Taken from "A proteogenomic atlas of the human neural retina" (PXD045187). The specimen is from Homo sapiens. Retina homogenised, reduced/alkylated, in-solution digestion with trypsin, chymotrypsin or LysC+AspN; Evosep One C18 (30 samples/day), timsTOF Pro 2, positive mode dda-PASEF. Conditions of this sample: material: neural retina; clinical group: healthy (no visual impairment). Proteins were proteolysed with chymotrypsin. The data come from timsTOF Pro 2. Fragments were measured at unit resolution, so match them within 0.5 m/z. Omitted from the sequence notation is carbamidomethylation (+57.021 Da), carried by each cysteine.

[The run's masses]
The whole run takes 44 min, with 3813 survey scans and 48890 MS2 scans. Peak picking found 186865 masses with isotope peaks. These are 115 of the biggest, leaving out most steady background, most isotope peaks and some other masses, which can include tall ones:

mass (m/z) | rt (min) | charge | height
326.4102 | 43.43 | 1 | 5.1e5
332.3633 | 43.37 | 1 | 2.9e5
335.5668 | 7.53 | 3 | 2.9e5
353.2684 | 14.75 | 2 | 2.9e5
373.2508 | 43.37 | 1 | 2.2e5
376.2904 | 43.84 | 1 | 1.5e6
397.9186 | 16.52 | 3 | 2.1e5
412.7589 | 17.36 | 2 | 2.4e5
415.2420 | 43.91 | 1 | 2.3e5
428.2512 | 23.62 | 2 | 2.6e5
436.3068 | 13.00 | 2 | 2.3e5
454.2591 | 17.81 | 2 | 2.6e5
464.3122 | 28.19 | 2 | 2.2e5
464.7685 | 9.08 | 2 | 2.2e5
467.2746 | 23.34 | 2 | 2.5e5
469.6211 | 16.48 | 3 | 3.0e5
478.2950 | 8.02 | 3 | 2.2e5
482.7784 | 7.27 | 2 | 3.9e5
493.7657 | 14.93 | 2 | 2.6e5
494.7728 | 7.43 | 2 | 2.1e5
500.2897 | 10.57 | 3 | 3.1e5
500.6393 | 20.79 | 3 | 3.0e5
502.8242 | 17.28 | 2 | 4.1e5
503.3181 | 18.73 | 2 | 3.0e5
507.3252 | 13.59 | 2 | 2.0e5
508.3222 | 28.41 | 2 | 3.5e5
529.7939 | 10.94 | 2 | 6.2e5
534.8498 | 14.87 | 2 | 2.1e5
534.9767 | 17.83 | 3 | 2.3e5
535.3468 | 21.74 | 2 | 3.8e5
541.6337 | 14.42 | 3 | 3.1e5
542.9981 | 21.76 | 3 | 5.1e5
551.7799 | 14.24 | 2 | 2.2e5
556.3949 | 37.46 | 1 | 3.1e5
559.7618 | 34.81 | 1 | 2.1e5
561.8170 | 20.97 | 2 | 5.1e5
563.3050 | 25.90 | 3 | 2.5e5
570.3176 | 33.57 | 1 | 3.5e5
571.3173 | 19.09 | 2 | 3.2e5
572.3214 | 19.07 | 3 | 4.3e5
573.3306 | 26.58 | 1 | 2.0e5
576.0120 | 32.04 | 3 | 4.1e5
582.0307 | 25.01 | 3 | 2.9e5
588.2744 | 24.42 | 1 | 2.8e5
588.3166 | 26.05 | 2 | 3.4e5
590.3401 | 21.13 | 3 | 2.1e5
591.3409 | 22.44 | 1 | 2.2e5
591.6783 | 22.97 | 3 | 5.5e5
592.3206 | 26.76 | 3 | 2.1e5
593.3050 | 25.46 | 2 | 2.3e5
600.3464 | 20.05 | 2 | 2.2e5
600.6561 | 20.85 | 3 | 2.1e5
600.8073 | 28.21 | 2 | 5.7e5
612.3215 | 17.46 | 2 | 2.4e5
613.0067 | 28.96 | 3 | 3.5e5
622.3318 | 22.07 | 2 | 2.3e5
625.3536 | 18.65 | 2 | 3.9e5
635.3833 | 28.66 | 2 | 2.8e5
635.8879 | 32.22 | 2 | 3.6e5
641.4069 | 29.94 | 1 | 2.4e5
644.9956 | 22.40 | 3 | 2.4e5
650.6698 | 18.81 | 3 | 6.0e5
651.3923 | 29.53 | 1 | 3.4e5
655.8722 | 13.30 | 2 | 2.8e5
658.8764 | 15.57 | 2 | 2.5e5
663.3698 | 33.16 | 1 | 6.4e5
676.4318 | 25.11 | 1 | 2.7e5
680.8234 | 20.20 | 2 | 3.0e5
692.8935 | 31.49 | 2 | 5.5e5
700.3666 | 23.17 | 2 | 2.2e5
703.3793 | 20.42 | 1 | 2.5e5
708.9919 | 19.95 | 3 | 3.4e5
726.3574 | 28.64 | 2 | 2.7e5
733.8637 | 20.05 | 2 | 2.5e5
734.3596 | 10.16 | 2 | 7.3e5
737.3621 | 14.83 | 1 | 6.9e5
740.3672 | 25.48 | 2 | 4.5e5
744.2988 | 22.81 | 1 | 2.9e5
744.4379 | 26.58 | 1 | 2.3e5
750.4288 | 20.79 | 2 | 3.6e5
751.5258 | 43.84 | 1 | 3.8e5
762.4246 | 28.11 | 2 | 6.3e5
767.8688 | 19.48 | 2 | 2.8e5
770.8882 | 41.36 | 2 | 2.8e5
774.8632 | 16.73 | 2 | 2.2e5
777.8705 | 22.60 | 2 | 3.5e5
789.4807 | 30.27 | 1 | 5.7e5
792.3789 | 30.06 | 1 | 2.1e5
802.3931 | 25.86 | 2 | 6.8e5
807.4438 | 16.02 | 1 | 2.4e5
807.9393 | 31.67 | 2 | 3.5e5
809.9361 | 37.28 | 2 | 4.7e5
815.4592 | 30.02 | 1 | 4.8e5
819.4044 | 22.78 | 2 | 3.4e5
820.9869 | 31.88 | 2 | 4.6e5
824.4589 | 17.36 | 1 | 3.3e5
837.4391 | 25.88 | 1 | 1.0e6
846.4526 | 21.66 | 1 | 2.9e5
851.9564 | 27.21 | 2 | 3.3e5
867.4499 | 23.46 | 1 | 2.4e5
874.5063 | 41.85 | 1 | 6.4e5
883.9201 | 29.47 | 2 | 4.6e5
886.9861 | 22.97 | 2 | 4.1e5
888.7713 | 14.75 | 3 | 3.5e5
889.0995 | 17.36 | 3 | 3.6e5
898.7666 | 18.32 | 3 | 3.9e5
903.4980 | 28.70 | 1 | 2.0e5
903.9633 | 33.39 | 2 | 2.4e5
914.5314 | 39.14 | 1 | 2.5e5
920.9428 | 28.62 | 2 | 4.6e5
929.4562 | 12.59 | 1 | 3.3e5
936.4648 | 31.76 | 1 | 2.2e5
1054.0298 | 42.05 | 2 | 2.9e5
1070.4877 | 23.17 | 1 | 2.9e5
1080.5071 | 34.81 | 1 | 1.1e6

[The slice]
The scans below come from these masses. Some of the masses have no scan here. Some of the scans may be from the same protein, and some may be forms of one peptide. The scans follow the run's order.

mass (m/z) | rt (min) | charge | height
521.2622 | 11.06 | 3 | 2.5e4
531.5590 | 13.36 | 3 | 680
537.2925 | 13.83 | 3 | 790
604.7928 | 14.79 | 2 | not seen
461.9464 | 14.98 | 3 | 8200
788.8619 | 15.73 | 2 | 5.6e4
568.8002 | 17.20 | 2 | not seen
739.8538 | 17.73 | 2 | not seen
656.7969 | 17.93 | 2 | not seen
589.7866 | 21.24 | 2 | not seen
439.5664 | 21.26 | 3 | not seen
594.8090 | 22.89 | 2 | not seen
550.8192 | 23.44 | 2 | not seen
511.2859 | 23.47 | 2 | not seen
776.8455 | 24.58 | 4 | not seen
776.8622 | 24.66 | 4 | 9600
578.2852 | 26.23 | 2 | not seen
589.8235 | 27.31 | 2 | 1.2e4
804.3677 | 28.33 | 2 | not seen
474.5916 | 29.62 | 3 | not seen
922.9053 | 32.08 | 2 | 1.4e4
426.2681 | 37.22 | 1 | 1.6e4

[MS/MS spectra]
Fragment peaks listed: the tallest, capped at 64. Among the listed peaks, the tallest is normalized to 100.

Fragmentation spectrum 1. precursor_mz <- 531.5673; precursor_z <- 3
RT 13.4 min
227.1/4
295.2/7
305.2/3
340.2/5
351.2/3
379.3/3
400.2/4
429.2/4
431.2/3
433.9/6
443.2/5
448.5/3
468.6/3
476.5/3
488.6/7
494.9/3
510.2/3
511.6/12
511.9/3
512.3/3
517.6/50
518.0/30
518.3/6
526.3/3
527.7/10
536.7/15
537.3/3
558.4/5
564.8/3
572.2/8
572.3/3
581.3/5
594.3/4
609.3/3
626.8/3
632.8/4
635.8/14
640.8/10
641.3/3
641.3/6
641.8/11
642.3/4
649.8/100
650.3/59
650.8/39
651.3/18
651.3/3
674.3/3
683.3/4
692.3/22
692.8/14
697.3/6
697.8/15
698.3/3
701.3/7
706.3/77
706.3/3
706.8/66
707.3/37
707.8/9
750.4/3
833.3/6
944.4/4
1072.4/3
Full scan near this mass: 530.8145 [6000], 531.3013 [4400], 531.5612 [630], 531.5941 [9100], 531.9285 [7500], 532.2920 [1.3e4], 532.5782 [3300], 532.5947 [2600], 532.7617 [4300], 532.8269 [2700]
Matched peaks: 295.2 y2 +IY, 511.6 y8^2+, 443.2 b4, 572.2 b5 +E, 701.3 b6 +E, 351.2 b6^2+, 944.4 b8 +DK, 1072.4 b9 +Q, 536.7 b9^2+, 706.3 b12^2+ +PEI, 527.7 b9-H2O^2+
What it could be:
1. HGTM[Oxidation]EEDKQPEIY	0.98

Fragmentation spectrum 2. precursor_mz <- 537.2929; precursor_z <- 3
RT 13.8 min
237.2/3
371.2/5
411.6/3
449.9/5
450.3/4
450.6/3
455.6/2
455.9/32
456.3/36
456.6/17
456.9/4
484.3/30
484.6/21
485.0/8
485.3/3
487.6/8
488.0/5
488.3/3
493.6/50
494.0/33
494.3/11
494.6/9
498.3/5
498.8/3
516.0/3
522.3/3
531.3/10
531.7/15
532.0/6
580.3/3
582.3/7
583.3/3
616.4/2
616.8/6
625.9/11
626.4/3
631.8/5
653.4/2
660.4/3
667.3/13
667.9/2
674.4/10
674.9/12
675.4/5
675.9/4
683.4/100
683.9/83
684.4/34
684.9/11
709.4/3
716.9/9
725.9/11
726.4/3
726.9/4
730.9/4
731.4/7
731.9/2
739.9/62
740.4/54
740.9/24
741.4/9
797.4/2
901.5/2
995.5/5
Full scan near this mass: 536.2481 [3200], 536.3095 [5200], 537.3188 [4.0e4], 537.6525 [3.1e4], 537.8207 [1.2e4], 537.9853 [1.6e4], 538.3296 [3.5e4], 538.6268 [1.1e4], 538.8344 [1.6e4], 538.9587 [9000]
Matched peaks: 901.5 y9, 516.0 y10^2+ +E, 580.3 b5, 709.4 b6 +E, 995.5 b9 +AKS, 498.3 b9^2+, 582.3 b11^2+ +PA, 625.9 b12^2+ +S, 683.4 b13^2+ +D, 456.3 b13^3+, 739.9 b14^2+ +L, 493.6 b14^3+, 674.4 b13-H2O^2+, 531.7 prec-H2O^3+
What it could be:
1. KRHSAEAKSPASDLL	0.99

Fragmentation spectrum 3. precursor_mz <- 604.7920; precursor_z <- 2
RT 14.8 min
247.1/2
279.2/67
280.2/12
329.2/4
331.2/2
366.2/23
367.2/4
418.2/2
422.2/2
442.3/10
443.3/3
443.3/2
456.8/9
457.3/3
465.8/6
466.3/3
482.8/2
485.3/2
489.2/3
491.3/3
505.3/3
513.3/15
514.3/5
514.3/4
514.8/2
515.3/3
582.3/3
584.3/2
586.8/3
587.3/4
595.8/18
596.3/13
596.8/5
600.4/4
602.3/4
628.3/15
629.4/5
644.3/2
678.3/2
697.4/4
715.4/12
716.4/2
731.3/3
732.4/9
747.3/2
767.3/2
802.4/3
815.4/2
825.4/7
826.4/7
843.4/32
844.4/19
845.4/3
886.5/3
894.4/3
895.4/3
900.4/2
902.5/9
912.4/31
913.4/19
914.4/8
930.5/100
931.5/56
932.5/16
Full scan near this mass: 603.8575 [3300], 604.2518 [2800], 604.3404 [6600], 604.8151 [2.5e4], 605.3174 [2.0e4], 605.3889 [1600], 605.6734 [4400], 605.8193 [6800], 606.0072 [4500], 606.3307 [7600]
Matched peaks: 279.2 y2 +PY, 366.2 y3 +S, 767.3 y7, 329.2 b3 +KAE, 442.3 b4 +L, 513.3 b5 +A, 628.3 b6 +D, 715.4 b7 +S, 843.4 b8 +Q, 930.5 b9 +S, 678.3 y6-H2O, 697.4 b7-H2O, 825.4 b8-H2O, 912.4 b9-H2O, 485.3 a5, 600.4 a6, 902.5 a9, 595.8 prec-H2O^2+, 367.2 y3 isotope, 443.3 b4 isotope, 514.3 b5 isotope, 629.4 b6 isotope, 716.4 b7 isotope, 844.4 b8 isotope, 931.5 b9 isotope
What it could be:
1. KAELADSQSPY	0.99

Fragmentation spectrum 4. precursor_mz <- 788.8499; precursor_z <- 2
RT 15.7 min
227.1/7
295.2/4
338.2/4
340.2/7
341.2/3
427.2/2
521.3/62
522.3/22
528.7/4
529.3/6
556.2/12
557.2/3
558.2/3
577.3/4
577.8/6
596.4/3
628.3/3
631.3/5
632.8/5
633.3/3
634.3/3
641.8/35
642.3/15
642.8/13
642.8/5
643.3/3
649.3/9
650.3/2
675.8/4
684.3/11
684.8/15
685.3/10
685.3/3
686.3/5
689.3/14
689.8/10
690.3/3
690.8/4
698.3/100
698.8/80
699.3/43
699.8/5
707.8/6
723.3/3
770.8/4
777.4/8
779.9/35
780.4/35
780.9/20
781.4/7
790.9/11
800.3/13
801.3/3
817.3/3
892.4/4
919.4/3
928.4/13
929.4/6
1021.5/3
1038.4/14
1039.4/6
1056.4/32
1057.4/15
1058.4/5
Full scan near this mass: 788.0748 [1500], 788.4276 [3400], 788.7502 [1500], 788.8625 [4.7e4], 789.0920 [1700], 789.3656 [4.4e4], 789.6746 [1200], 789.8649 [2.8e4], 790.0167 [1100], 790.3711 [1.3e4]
Relative to scan 1, the neutral mass is about 15.99 Da lighter. Recurring here: that scan's y2. Moved by the same mass: that scan's b4 to 427.2, b5 to 556.2, b6 to 685.3, b8 to 928.4, b9 to 1056.4.
Matched peaks: 295.2 y2 +IY, 521.3 y4 +PE, 649.3 y5 +Q, 777.4 y6 +K, 892.4 y7 +D, 1021.5 y8 +E, 427.2 b4, 556.2 b5 +E, 685.3 b6 +E, 800.3 b7 +D, 928.4 b8 +K, 1056.4 b9 +Q, 698.3 b12^2+ +PEI, 631.3 y5-H2O, 1038.4 b9-H2O, 779.9 prec-H2O^2+, 522.3 y4 isotope, 557.2 b5 isotope, 650.3 y5 isotope, 801.3 b7 isotope, 929.4 b8 isotope, 1057.4 b9 isotope
What it could be:
1. HGTMEEDKQPEIY	0.99

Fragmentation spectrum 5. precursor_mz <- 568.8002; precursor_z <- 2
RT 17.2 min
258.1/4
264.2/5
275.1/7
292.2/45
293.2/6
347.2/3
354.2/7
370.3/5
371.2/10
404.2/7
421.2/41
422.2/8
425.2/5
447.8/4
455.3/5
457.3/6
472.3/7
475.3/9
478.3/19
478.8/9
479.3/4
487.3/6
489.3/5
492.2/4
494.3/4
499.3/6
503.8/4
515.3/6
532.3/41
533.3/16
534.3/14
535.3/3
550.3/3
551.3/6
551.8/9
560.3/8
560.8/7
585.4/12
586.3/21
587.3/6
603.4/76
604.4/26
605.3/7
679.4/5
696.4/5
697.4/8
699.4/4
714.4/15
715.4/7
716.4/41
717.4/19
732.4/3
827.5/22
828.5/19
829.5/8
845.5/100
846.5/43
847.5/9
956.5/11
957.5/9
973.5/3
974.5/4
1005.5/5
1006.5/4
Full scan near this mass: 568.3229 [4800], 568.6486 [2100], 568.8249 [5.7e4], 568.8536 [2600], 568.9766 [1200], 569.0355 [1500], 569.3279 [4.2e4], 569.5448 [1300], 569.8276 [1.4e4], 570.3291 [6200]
Matched peaks: 347.2 y3 +SQL, 475.3 y4 +K, 532.3 y5 +G, 603.4 y6 +A, 716.4 y7 +L, 845.5 y8 +E, 973.5 y9 +Q, 487.3 y9^2+, 292.2 b2 +YQ, 421.2 b3 +E, 534.3 b4 +L, 605.3 b5 +A, 1005.5 b9, 457.3 y4-H2O, 515.3 y5-NH3, 585.4 y6-H2O, 586.3 y6-NH3, 699.4 y7-NH3, 827.5 y8-H2O, 956.5 y9-NH3, 478.3 y9-H2O^2+, 275.1 b2-NH3, 404.2 b3-NH3, 264.2 a2, 422.2 b3 isotope, 533.3 y5 isotope, 535.3 b4 isotope, 604.4 y6 isotope, 717.4 y7 isotope, 846.5 y8 isotope
What it could be:
1. YQELAGKSQL	0.99

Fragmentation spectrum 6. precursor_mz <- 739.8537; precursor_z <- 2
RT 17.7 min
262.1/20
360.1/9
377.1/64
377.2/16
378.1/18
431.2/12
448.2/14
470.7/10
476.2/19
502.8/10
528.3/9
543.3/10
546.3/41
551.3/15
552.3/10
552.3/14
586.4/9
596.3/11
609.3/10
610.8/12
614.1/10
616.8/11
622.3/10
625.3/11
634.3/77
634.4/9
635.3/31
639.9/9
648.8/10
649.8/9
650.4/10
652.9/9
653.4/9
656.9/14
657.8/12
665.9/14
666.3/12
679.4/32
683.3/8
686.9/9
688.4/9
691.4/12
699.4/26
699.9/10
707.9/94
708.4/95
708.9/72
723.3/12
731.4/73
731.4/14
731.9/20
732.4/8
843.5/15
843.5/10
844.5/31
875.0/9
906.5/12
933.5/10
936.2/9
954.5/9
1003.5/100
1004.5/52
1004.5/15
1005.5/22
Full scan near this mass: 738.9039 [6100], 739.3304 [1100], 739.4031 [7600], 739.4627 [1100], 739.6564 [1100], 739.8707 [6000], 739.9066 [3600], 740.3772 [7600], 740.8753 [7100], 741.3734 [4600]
Matched peaks: 551.3 y4, 679.4 y5 +K, 906.5 y7 +NI, 1003.5 y8 +P, 609.3 y10^2+ +DV, 262.1 b2 +NM[Oxidation], 377.1 b3 +D, 476.2 b4 +V, 360.1 b3-NH3, 448.2 a4, 1004.5 y8 isotope
What it could be:
1. NM[Oxidation]DVPNIKRNDF	0.99

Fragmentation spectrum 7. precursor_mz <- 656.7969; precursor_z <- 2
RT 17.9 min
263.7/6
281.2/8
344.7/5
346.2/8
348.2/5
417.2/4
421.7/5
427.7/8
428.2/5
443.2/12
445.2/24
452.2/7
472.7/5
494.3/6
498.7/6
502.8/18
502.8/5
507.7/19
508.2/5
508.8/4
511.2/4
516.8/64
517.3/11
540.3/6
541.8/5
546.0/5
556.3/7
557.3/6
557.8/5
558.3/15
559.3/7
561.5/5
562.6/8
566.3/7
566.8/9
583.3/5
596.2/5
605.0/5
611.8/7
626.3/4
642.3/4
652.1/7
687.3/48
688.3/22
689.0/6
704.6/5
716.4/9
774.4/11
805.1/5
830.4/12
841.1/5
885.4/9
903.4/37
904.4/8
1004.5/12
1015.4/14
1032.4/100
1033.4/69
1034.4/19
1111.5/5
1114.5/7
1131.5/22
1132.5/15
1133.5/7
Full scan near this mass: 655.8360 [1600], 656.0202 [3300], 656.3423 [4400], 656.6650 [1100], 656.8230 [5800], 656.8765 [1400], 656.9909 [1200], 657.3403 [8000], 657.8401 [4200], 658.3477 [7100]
Matched peaks: 281.2 y2 +VY, 626.3 y5 +SEE, 498.7 y8^2+ +KIE, 445.2 b4, 558.3 b5 +I, 687.3 b6 +E, 774.4 b7 +S, 903.4 b8 +E, 1032.4 b9 +E, 516.8 b9^2+, 1131.5 b10 +V, 428.2 b4-NH3, 540.3 b5-H2O, 885.4 b8-H2O, 1015.4 b9-NH3, 1114.5 b10-NH3, 417.2 a4, 1004.5 a9, 559.3 b5 isotope, 688.3 b6 isotope, 904.4 b8 isotope, 1033.4 b9 isotope, 1132.5 b10 isotope
What it could be:
1. DSNKIESEEVY	0.99

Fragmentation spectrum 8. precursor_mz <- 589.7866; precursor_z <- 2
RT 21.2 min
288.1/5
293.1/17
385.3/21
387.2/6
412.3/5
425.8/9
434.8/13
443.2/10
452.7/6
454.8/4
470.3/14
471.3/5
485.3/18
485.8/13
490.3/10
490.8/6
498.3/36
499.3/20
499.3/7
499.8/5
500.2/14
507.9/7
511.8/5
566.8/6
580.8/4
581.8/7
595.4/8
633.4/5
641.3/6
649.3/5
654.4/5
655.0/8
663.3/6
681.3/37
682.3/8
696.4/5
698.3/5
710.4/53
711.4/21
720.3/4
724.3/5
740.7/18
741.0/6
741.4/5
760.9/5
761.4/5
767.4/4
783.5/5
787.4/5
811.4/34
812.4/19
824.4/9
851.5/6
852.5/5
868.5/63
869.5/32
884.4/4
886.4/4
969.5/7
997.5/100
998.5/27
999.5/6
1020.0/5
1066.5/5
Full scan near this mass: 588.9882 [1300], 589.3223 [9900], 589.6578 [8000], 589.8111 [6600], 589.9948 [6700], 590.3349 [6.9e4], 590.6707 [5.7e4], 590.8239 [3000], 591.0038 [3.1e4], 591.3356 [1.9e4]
Matched peaks: 681.3 y6, 385.3 b3 +LDR, 498.3 b4 +I, 595.4 b5 +P, 710.4 b6 +D, 811.4 b7 +T, 868.5 b8 +G, 434.8 b8^2+, 997.5 b9 +E, 293.1 y2-H2O, 663.3 y6-H2O, 851.5 b8-NH3, 470.3 a4, 783.5 a7, 969.5 a9, 580.8 prec-H2O^2+, 682.3 y6 isotope, 711.4 b6 isotope, 812.4 b7 isotope, 869.5 b8 isotope, 998.5 b9 isotope
What it could be:
1. LDRIPDTGEY	0.99

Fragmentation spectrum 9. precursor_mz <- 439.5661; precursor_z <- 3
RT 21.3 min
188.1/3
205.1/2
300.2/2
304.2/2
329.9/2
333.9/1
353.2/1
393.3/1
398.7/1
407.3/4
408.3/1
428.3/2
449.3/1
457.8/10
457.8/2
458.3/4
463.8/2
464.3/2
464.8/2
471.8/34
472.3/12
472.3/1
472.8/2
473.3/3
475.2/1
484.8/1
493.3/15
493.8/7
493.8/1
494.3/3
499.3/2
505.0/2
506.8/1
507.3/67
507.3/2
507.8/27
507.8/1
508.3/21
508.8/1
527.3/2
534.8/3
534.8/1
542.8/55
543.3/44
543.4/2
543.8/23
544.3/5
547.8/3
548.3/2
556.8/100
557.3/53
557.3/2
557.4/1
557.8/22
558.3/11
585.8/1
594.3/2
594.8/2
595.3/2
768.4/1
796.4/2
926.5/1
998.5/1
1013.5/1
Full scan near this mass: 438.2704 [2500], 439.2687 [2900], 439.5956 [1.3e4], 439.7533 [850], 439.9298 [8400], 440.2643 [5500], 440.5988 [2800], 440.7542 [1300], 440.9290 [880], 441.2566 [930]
Matched peaks: 205.1 y1 +W, 407.3 b6^2+, 471.8 b7^2+ +E, 507.3 b8^2+ +A, 556.8 b9^2+ +V, 547.8 b9-H2O^2+
What it could be:
1. RLRVCQEAVW	0.90

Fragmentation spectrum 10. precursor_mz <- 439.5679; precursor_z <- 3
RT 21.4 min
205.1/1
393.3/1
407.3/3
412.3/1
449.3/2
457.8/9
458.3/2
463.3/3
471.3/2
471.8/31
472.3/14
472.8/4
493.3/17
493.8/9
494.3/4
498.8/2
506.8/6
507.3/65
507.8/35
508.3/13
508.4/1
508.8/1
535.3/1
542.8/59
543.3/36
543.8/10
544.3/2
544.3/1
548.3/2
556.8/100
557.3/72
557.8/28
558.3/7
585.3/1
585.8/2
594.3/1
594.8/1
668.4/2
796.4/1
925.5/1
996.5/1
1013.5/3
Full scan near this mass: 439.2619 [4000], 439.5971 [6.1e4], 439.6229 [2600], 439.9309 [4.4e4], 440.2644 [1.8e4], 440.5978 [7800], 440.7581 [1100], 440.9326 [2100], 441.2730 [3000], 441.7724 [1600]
Same precursor as scan 9 and at about the same time. Shared peaks include scan 9's b6^2+, b7^2+, b8^2+ and b9^2+.
Matched peaks: 407.3 b6^2+, 471.8 b7^2+ +E, 1013.5 b8 +A, 507.3 b8^2+, 556.8 b9^2+ +V
What it could be:
1. RLRVCQEAVW	0.90

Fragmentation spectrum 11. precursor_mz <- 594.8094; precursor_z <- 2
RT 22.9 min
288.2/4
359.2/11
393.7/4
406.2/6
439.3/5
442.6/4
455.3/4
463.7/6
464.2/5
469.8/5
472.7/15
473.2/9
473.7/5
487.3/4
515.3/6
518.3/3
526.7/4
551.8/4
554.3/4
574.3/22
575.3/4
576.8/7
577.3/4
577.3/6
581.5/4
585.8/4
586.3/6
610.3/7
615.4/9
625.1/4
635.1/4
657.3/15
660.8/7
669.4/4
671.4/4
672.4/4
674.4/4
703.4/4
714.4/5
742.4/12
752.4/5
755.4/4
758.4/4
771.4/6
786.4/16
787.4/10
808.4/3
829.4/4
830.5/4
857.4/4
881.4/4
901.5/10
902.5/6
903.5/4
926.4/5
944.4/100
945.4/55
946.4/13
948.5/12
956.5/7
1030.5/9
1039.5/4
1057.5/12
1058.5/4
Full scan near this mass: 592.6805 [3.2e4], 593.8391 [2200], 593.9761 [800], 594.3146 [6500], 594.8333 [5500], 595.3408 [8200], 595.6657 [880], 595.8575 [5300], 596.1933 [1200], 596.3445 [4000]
Compared with scan 2, this peptide measures about 421.25 Da lighter. The peaks in common include scan 2's y9. Moved by the same mass, divided by the ion's charge: that scan's b6 to 288.2 (b3 here), b9 to 574.3 (b6 here), b13^2+ to 472.7 (b10^2+ here).
Matched peaks: 518.3 y5, 615.4 y6 +P, 830.5 y8 +KS, 901.5 y9 +A, 1030.5 y10 +E, 288.2 b3 +SAE, 359.2 b4 +A, 487.3 b5 +K, 574.3 b6 +S, 671.4 b7 +P, 742.4 b8 +A, 829.4 b9 +S, 944.4 b10 +D, 472.7 b10^2+, 1057.5 b11 +L, 926.4 b10-H2O, 1039.5 b11-H2O, 714.4 a8, 575.3 b6 isotope, 902.5 y9 isotope, 945.4 b10 isotope, 1058.5 b11 isotope
What it could be:
1. SAEAKSPASDLL	0.99

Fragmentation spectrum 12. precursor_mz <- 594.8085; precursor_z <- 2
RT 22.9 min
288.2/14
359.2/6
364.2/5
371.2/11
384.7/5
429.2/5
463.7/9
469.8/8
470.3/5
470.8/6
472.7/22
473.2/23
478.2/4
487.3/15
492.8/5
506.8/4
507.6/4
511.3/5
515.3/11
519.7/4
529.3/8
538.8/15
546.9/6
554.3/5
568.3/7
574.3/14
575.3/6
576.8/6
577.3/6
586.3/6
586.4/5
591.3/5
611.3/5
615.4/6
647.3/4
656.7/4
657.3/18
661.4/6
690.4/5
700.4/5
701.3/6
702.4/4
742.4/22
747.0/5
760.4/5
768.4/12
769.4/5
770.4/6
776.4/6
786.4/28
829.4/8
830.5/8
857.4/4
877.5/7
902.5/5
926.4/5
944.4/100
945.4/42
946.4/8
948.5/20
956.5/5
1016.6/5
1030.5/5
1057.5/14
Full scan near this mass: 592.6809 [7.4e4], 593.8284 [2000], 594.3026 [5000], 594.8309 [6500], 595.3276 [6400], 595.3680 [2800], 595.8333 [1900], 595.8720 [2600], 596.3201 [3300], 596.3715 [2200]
The same precursor as scan 11 and at about the same time. Shared peaks include scan 11's b8, b9, b10, b10^2+, b11, y6, y8 and y10.
Matched peaks: 615.4 y6, 830.5 y8 +KS, 1030.5 y10 +EA, 288.2 b3 +SAE, 359.2 b4 +A, 487.3 b5 +K, 574.3 b6 +S, 742.4 b8 +PA, 829.4 b9 +S, 944.4 b10 +D, 472.7 b10^2+, 1057.5 b11 +L, 429.2 y4-H2O, 470.3 b5-NH3, 926.4 b10-H2O, 575.3 b6 isotope, 945.4 b10 isotope
What it could be:
1. SAEAKSPASDLL	0.99

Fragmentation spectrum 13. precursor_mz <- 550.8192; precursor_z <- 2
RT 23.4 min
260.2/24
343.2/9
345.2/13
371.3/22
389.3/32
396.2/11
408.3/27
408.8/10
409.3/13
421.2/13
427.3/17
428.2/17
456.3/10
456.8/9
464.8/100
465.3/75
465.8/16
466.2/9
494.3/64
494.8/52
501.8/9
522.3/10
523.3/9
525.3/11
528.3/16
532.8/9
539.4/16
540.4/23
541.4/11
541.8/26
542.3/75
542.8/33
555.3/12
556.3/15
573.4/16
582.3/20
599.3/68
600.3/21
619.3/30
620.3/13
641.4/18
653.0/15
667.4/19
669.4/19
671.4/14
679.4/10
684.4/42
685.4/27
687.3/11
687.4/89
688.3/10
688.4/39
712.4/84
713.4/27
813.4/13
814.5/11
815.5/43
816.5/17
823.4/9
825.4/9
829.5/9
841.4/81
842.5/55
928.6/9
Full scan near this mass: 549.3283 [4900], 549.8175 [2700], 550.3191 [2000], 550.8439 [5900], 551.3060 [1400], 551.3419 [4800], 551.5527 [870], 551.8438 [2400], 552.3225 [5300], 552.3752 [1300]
Matched peaks: 260.2 y2 +KL, 389.3 y3 +E, 573.4 y5 +AI, 687.4 y6 +N, 815.5 y7 +K, 408.3 y7^2+, 928.6 y8 +L, 464.8 y8^2+, 522.3 y9^2+ +D, 528.3 b5, 599.3 b6 +A, 712.4 b7 +I, 841.4 b8 +E, 371.3 y3-H2O, 555.3 y5-H2O, 556.3 y5-NH3, 669.4 y6-H2O, 396.2 b4-H2O, 582.3 b6-NH3, 823.4 b8-H2O, 541.8 prec-H2O^2+, 600.3 b6 isotope, 688.3 y6 isotope, 713.4 b7 isotope, 816.5 y7 isotope, 842.5 b8 isotope
What it could be:
1. GDLKNAIEKL	0.99

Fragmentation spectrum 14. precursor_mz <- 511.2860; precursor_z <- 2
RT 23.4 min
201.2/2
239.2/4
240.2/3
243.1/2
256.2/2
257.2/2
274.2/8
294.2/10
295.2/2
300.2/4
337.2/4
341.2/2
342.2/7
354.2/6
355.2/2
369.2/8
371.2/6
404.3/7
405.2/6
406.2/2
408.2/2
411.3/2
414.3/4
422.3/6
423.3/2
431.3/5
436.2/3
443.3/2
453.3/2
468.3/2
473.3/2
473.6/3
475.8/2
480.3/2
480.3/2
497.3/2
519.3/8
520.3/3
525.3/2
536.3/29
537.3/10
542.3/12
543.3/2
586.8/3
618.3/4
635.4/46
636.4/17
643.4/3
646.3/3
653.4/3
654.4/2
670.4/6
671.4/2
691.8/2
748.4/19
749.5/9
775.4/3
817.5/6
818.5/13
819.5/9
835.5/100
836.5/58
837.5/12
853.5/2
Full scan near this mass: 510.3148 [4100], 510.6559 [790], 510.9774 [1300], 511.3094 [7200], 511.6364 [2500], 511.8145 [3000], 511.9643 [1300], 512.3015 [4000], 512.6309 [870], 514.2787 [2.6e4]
Matched peaks: 294.2 y2 +KF, 422.3 y3 +Q, 536.3 y4 +N, 635.4 y5 +V, 748.4 y6 +L, 835.5 y7 +S, 274.2 b3 +SVS, 404.3 y3-H2O, 519.3 y4-NH3, 618.3 y5-NH3, 817.5 y7-H2O, 818.5 y7-NH3, 256.2 b3-H2O, 369.2 b4-H2O, 468.3 b5-H2O, 423.3 y3 isotope, 520.3 y4-NH3 isotope, 537.3 y4 isotope, 636.4 y5 isotope, 749.5 y6 isotope, 819.5 y7-NH3 isotope, 836.5 y7 isotope
What it could be:
1. SVSLVNQKF	0.99

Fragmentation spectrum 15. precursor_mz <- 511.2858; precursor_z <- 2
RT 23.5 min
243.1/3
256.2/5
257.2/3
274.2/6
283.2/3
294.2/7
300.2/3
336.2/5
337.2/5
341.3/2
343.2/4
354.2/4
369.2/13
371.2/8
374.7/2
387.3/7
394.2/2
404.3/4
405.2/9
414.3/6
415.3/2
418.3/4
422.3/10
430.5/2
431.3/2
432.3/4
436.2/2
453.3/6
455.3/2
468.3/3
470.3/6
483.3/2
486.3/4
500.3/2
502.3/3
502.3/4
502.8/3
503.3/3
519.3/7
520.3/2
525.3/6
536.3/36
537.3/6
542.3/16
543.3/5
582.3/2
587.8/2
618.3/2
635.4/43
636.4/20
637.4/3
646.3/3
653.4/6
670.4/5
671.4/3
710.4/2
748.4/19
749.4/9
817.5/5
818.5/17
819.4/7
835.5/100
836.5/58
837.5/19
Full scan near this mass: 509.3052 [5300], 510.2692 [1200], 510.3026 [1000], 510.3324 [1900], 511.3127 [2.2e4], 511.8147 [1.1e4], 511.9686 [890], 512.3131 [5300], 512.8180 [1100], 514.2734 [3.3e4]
Same precursor as scan 14 and at about the same time. Recurring here: scan 14's b3, y2, y3, y4, y5, y6 and y7.
Matched peaks: 294.2 y2 +KF, 422.3 y3 +Q, 536.3 y4 +N, 635.4 y5 +V, 748.4 y6 +L, 835.5 y7 +S, 274.2 b3 +SVS, 387.3 b4 +L, 486.3 b5 +V, 404.3 y3-H2O, 405.2 y3-NH3, 519.3 y4-NH3, 618.3 y5-NH3, 817.5 y7-H2O, 818.5 y7-NH3, 256.2 b3-H2O, 369.2 b4-H2O, 468.3 b5-H2O, 582.3 b6-H2O, 710.4 b7-H2O, 520.3 y4-NH3 isotope, 537.3 y4 isotope, 636.4 y5 isotope, 749.4 y6 isotope, 819.4 y7-NH3 isotope, 836.5 y7 isotope
What it could be:
1. SVSLVNQKF	0.99

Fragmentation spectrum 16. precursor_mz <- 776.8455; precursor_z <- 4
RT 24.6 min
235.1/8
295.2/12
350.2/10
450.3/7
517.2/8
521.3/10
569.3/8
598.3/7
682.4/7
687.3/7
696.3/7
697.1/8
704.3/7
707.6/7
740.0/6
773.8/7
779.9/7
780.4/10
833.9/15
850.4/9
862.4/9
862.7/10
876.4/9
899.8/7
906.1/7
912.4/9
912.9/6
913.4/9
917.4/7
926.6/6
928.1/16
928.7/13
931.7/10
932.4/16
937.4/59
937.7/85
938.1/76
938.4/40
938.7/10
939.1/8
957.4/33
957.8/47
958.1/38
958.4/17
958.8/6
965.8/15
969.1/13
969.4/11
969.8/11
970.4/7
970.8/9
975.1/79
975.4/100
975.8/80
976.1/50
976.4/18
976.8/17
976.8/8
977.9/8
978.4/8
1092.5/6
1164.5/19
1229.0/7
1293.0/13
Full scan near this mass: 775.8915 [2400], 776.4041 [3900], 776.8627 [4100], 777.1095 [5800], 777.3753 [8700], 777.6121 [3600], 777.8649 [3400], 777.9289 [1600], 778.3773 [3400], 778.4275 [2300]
Matched peaks: 295.2 y2 +IY, 521.3 y4 +PE, 1092.5 y18^2+, 957.8 y24^3+, 235.1 b2 +SF, 350.2 b3 +D, 912.4 b16^2+, 978.4 b17^2+ +M, 1164.5 b20^2+ +EED, 1229.0 b21^2+ +K, 1293.0 b22^2+ +Q, 937.7 b24^3+ +PE, 975.1 b25^3+ +I, 779.9 y13-H2O^2+, 969.1 b17-H2O^2+
What it could be:
1. SFDSNKIESEEVYHGTMEEDKQPEIY	0.90

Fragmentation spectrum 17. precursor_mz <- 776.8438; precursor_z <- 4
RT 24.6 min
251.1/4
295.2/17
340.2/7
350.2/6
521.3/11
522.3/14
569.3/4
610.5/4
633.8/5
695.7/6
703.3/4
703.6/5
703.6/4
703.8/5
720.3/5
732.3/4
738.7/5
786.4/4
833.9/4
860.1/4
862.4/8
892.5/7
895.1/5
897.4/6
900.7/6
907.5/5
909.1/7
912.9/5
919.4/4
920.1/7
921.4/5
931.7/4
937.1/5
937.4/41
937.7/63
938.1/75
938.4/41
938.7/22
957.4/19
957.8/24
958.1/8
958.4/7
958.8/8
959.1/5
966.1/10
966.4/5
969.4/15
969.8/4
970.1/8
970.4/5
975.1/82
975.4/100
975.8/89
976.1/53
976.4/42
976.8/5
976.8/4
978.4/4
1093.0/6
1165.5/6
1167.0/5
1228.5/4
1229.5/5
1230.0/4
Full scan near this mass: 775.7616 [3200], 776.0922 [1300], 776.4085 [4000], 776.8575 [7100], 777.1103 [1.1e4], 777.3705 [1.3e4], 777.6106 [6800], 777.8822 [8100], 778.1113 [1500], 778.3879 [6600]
Same precursor as scan 16 and at about the same time. Recurring here: that scan's b3, b24^3+, b25^3+, y2, y4 and y24^3+.
Matched peaks: 295.2 y2 +IY, 521.3 y4 +PE, 892.5 y7 +DKQ, 920.1 y15^2+, 957.8 y24^3+, 350.2 b3 +SFD, 921.4 b8, 1228.5 b21^2+, 937.7 b24^3+ +QPE, 975.1 b25^3+ +I, 862.4 b15^2+ or b22^3+
What it could be:
1. SFDSNKIESEEVYHGTMEEDKQPEIY	0.99

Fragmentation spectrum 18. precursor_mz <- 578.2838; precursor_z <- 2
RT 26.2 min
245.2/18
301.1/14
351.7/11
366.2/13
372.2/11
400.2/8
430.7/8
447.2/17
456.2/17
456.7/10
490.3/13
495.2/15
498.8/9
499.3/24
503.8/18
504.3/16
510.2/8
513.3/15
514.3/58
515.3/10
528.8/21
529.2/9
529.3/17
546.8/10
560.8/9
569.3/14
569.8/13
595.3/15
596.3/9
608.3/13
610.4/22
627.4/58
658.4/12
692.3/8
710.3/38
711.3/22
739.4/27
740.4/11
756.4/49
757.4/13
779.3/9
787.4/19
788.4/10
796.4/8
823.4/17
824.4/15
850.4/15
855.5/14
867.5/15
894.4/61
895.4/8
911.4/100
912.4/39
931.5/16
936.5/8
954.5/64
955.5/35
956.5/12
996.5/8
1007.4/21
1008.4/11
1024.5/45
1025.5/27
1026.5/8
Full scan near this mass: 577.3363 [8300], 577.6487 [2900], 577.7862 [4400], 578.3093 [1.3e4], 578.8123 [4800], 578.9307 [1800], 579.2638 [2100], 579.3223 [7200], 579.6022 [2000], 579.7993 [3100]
Matched peaks: 245.2 y2 +LL, 610.4 y5 +HLD, 739.4 y6 +E, 867.5 y7 +Q, 954.5 y8 +S, 796.4 b7, 911.4 b8 +D, 1024.5 b9 +L, 850.4 y7-NH3, 936.5 y8-H2O, 400.2 b4-NH3, 779.3 b7-NH3, 894.4 b8-NH3, 1007.4 b9-NH3, 996.5 a9, 569.3 prec-H2O^2+, 740.4 y6 isotope, 895.4 b8-NH3 isotope, 912.4 b8 isotope, 955.5 y8 isotope, 1008.4 b9-NH3 isotope, 1025.5 b9 isotope
What it could be:
1. SNSQEHLDLL	0.99

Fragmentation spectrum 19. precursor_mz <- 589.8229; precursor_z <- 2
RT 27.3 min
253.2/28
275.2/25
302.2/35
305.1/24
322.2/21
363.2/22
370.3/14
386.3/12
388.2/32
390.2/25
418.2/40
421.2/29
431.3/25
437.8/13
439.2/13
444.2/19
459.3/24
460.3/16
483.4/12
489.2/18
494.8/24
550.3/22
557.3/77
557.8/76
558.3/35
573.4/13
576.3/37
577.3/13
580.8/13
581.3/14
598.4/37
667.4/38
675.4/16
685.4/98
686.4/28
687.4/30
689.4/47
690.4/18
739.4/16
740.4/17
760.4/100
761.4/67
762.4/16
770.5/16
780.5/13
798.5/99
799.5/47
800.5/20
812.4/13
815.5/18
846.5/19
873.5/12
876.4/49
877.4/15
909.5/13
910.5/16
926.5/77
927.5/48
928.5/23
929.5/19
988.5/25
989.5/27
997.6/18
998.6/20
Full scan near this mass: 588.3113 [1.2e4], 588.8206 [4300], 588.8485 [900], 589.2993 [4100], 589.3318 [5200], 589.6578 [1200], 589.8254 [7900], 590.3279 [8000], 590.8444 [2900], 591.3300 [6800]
Matched peaks: 253.2 y2 +AY, 370.3 b3 +KQI, 483.4 b4 +L, 598.4 b5 +D, 685.4 b6 +S, 798.5 b7 +L, 926.5 b8 +Q, 997.6 b9 +A, 363.2 y3-H2O, 667.4 b6-H2O, 780.5 b7-H2O, 909.5 b8-NH3, 580.8 prec-H2O^2+, 686.4 b6 isotope, 799.5 b7 isotope, 927.5 b8 isotope
What it could be:
1. KQILDSLQAY	0.99

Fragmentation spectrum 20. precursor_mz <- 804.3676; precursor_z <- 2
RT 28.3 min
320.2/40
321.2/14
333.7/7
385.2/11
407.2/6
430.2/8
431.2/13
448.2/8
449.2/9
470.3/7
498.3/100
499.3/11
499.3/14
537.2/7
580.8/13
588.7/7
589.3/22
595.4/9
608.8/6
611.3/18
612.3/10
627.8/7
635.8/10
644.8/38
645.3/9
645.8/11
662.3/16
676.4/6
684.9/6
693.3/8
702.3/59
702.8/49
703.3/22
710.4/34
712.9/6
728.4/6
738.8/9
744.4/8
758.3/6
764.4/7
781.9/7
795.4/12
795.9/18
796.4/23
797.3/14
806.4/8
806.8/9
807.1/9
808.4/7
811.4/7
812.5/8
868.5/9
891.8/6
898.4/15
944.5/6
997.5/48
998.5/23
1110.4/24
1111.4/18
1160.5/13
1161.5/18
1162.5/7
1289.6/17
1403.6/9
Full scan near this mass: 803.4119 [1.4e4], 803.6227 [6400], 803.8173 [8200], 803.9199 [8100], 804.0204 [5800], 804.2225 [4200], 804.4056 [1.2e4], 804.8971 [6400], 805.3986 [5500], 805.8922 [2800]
Relative to scan 8, the neutral mass is about 429.16 Da heavier. Shared peaks include that scan's b3, b4, b5, b6, b7, b8 and b9. Shifted by that mass: scan 8's y6 to 1110.4 (y9 here).
Matched peaks: 320.2 y2 +DW, 448.2 y3 +Q, 611.3 y4 +Y, 797.3 y6 +GE, 898.4 y7 +T, 1110.4 y9 +PD, 385.2 b3 +LDR, 498.3 b4 +I, 595.4 b5 +P, 710.4 b6 +D, 811.4 b7 +T, 868.5 b8 +G, 997.5 b9 +E, 1160.5 b10 +Y, 580.8 b10^2+, 644.8 b11^2+ +Q, 1403.6 b12 +D, 702.3 b12^2+, 430.2 y3-H2O, 431.2 y3-NH3, 738.8 y12-H2O^2+, 693.3 b6-NH3, 470.3 a4, 795.4 prec-H2O^2+, 499.3 b4 isotope, 998.5 b9 isotope, 1111.4 y9 isotope
What it could be:
1. LDRIPDTGEYQDW	0.99

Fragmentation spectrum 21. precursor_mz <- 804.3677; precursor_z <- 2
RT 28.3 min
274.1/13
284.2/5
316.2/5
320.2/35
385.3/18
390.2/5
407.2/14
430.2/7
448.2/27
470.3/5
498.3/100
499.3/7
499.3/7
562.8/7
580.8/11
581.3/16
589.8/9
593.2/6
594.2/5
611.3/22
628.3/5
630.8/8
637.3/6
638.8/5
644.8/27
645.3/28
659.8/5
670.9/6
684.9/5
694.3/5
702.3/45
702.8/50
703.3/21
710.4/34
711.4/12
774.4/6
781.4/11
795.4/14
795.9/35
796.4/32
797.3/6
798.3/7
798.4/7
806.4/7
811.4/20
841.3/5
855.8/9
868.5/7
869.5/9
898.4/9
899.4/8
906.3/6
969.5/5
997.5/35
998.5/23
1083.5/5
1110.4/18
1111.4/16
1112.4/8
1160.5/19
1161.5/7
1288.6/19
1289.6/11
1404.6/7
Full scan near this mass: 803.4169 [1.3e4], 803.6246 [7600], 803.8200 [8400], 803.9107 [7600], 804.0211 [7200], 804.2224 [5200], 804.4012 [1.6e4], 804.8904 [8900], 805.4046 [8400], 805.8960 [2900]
Same precursor as scan 20 and at about the same time. Recurring here: scan 20's b10^2+, b11^2+, b12^2+, y2, y3, y4, y7 and y9.
Matched peaks: 320.2 y2 +DW, 448.2 y3 +Q, 611.3 y4 +Y, 898.4 y7 +TGE, 1110.4 y9 +PD, 385.3 b3 +LDR, 498.3 b4 +I, 710.4 b6 +PD, 811.4 b7 +T, 868.5 b8 +G, 997.5 b9 +E, 1160.5 b10 +Y, 580.8 b10^2+, 1288.6 b11 +Q, 644.8 b11^2+, 702.3 b12^2+ +D, 430.2 y3-H2O, 593.2 y4-H2O, 470.3 a4, 969.5 a9, 795.4 prec-H2O^2+, 499.3 b4 isotope, 711.4 b6 isotope, 998.5 b9 isotope, 1111.4 y9 isotope, 1161.5 b10 isotope, 1289.6 b11 isotope
What it could be:
1. LDRIPDTGEYQDW	0.99

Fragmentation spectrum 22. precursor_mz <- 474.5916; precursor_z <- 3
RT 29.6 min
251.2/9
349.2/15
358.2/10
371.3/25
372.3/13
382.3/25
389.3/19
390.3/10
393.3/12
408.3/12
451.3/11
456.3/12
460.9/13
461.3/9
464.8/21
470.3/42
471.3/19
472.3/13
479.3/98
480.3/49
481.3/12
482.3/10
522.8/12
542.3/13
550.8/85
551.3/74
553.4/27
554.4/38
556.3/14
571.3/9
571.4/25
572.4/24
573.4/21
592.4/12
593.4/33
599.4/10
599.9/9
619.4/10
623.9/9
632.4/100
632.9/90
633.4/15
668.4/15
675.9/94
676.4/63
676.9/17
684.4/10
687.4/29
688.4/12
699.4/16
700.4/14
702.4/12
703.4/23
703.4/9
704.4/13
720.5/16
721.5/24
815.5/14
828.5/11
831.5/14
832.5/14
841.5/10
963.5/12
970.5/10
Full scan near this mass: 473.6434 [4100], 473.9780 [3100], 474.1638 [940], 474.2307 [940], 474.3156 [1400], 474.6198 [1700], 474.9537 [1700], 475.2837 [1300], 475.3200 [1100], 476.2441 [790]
Relative to scan 13, the neutral mass is about 321.13 Da heavier. Shared peaks include scan 13's y3, y6, y7, y7^2+ and y8^2+.
Matched peaks: 389.3 y3 +EKL, 687.4 y6 +NAI, 815.5 y7 +K, 408.3 y7^2+, 464.8 y8^2+ +L, 550.8 y10^2+ +GD, 632.4 y11^2+ +Y, 675.9 y12^2+ +S, 460.9 b9^2+, 371.3 y3-H2O, 556.3 y5-NH3, 688.4 y6 isotope
What it could be:
1. ASYGDLKNAIEKL	0.99

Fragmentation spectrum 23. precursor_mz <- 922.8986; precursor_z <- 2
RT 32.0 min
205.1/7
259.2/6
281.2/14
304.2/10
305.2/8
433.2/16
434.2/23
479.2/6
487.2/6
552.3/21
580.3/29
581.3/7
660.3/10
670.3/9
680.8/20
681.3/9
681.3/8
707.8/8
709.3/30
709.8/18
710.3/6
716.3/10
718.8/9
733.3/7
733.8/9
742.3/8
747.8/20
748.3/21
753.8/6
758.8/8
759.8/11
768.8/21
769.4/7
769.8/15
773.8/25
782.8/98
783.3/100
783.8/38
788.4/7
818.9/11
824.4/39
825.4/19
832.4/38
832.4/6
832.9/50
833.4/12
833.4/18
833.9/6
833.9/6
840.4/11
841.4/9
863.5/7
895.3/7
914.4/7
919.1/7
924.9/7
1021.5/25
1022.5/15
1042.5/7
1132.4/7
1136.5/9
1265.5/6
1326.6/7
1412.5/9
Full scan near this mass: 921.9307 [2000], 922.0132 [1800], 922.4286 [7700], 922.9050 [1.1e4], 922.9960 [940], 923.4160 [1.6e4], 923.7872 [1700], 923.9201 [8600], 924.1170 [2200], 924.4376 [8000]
Matched peaks: 281.2 y2 +VY, 1021.5 y9, 1136.5 y10 +D, 1265.5 y11 +E, 1412.5 y12 +F, 205.1 b2 +GF, 304.2 b3 +V, 433.2 b4 +E, 580.3 b5 +F, 709.3 b6 +E, 824.4 b7 +D, 782.8 b14^2+, 832.4 b15^2+ +V, 552.3 a5, 681.3 a6, 581.3 b5 isotope, 825.4 b7 isotope, 1022.5 y9 isotope
What it could be:
1. GFVEFEDPRDADDAVY	0.99

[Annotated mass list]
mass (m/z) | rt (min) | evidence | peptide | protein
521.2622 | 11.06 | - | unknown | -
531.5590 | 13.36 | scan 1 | HGTM[Oxidation]EEDKQPEIY | IMPG1
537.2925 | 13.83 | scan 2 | KRHSAEAKSPASDLL | IMPG1
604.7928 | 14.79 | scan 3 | KAELADSQSPY | IMPG1
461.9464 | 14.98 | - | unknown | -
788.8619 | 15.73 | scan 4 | HGTMEEDKQPEIY | IMPG1
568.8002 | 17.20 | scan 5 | YQELAGKSQL | IMPG1
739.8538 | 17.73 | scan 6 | NM[Oxidation]DVPNIKRNDF | EIF5A (or a close relative)
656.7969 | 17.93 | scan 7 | DSNKIESEEVY | IMPG1
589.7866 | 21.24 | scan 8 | LDRIPDTGEY | IMPG1
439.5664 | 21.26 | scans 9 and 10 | RLRVCQEAVW | IMPG1
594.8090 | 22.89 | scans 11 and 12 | SAEAKSPASDLL | IMPG1
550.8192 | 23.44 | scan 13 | GDLKNAIEKL | SRSF5
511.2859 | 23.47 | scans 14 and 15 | SVSLVNQKF | IMPG1
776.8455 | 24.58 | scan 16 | SFDSNKIESEEVYHGTMEEDKQPEIY | IMPG1
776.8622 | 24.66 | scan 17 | SFDSNKIESEEVYHGTMEEDKQPEIY | IMPG1
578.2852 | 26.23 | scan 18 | SNSQEHLDLL | IMPG1
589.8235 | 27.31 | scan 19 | KQILDSLQAY | IMPG1
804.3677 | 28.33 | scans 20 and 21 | LDRIPDTGEYQDW | IMPG1
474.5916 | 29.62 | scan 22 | ASYGDLKNAIEKL | SRSF5
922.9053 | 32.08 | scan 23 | GFVEFEDPRDADDAVY | SRSF5
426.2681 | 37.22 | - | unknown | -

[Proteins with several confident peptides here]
- Scans 1, 2, 3, 4, 5, 7, 8, 9, 10, 11, 12, 14, 15, 16, 17, 18, 19, 20 and 21: 13 peptides of Interphotoreceptor matrix proteoglycan 1 (IMPG1, Q17R60). These scans cover residues 87-96, 98-107, 114-126, 145-154, 239-268 and 309-349 of its 797 residues.
- Scans 13, 22 and 23: 3 peptides of Serine/arginine-rich splicing factor 5 (SRSF5, Q13243). These scans cover residues 40-55 and 152-164 of its 272 residues.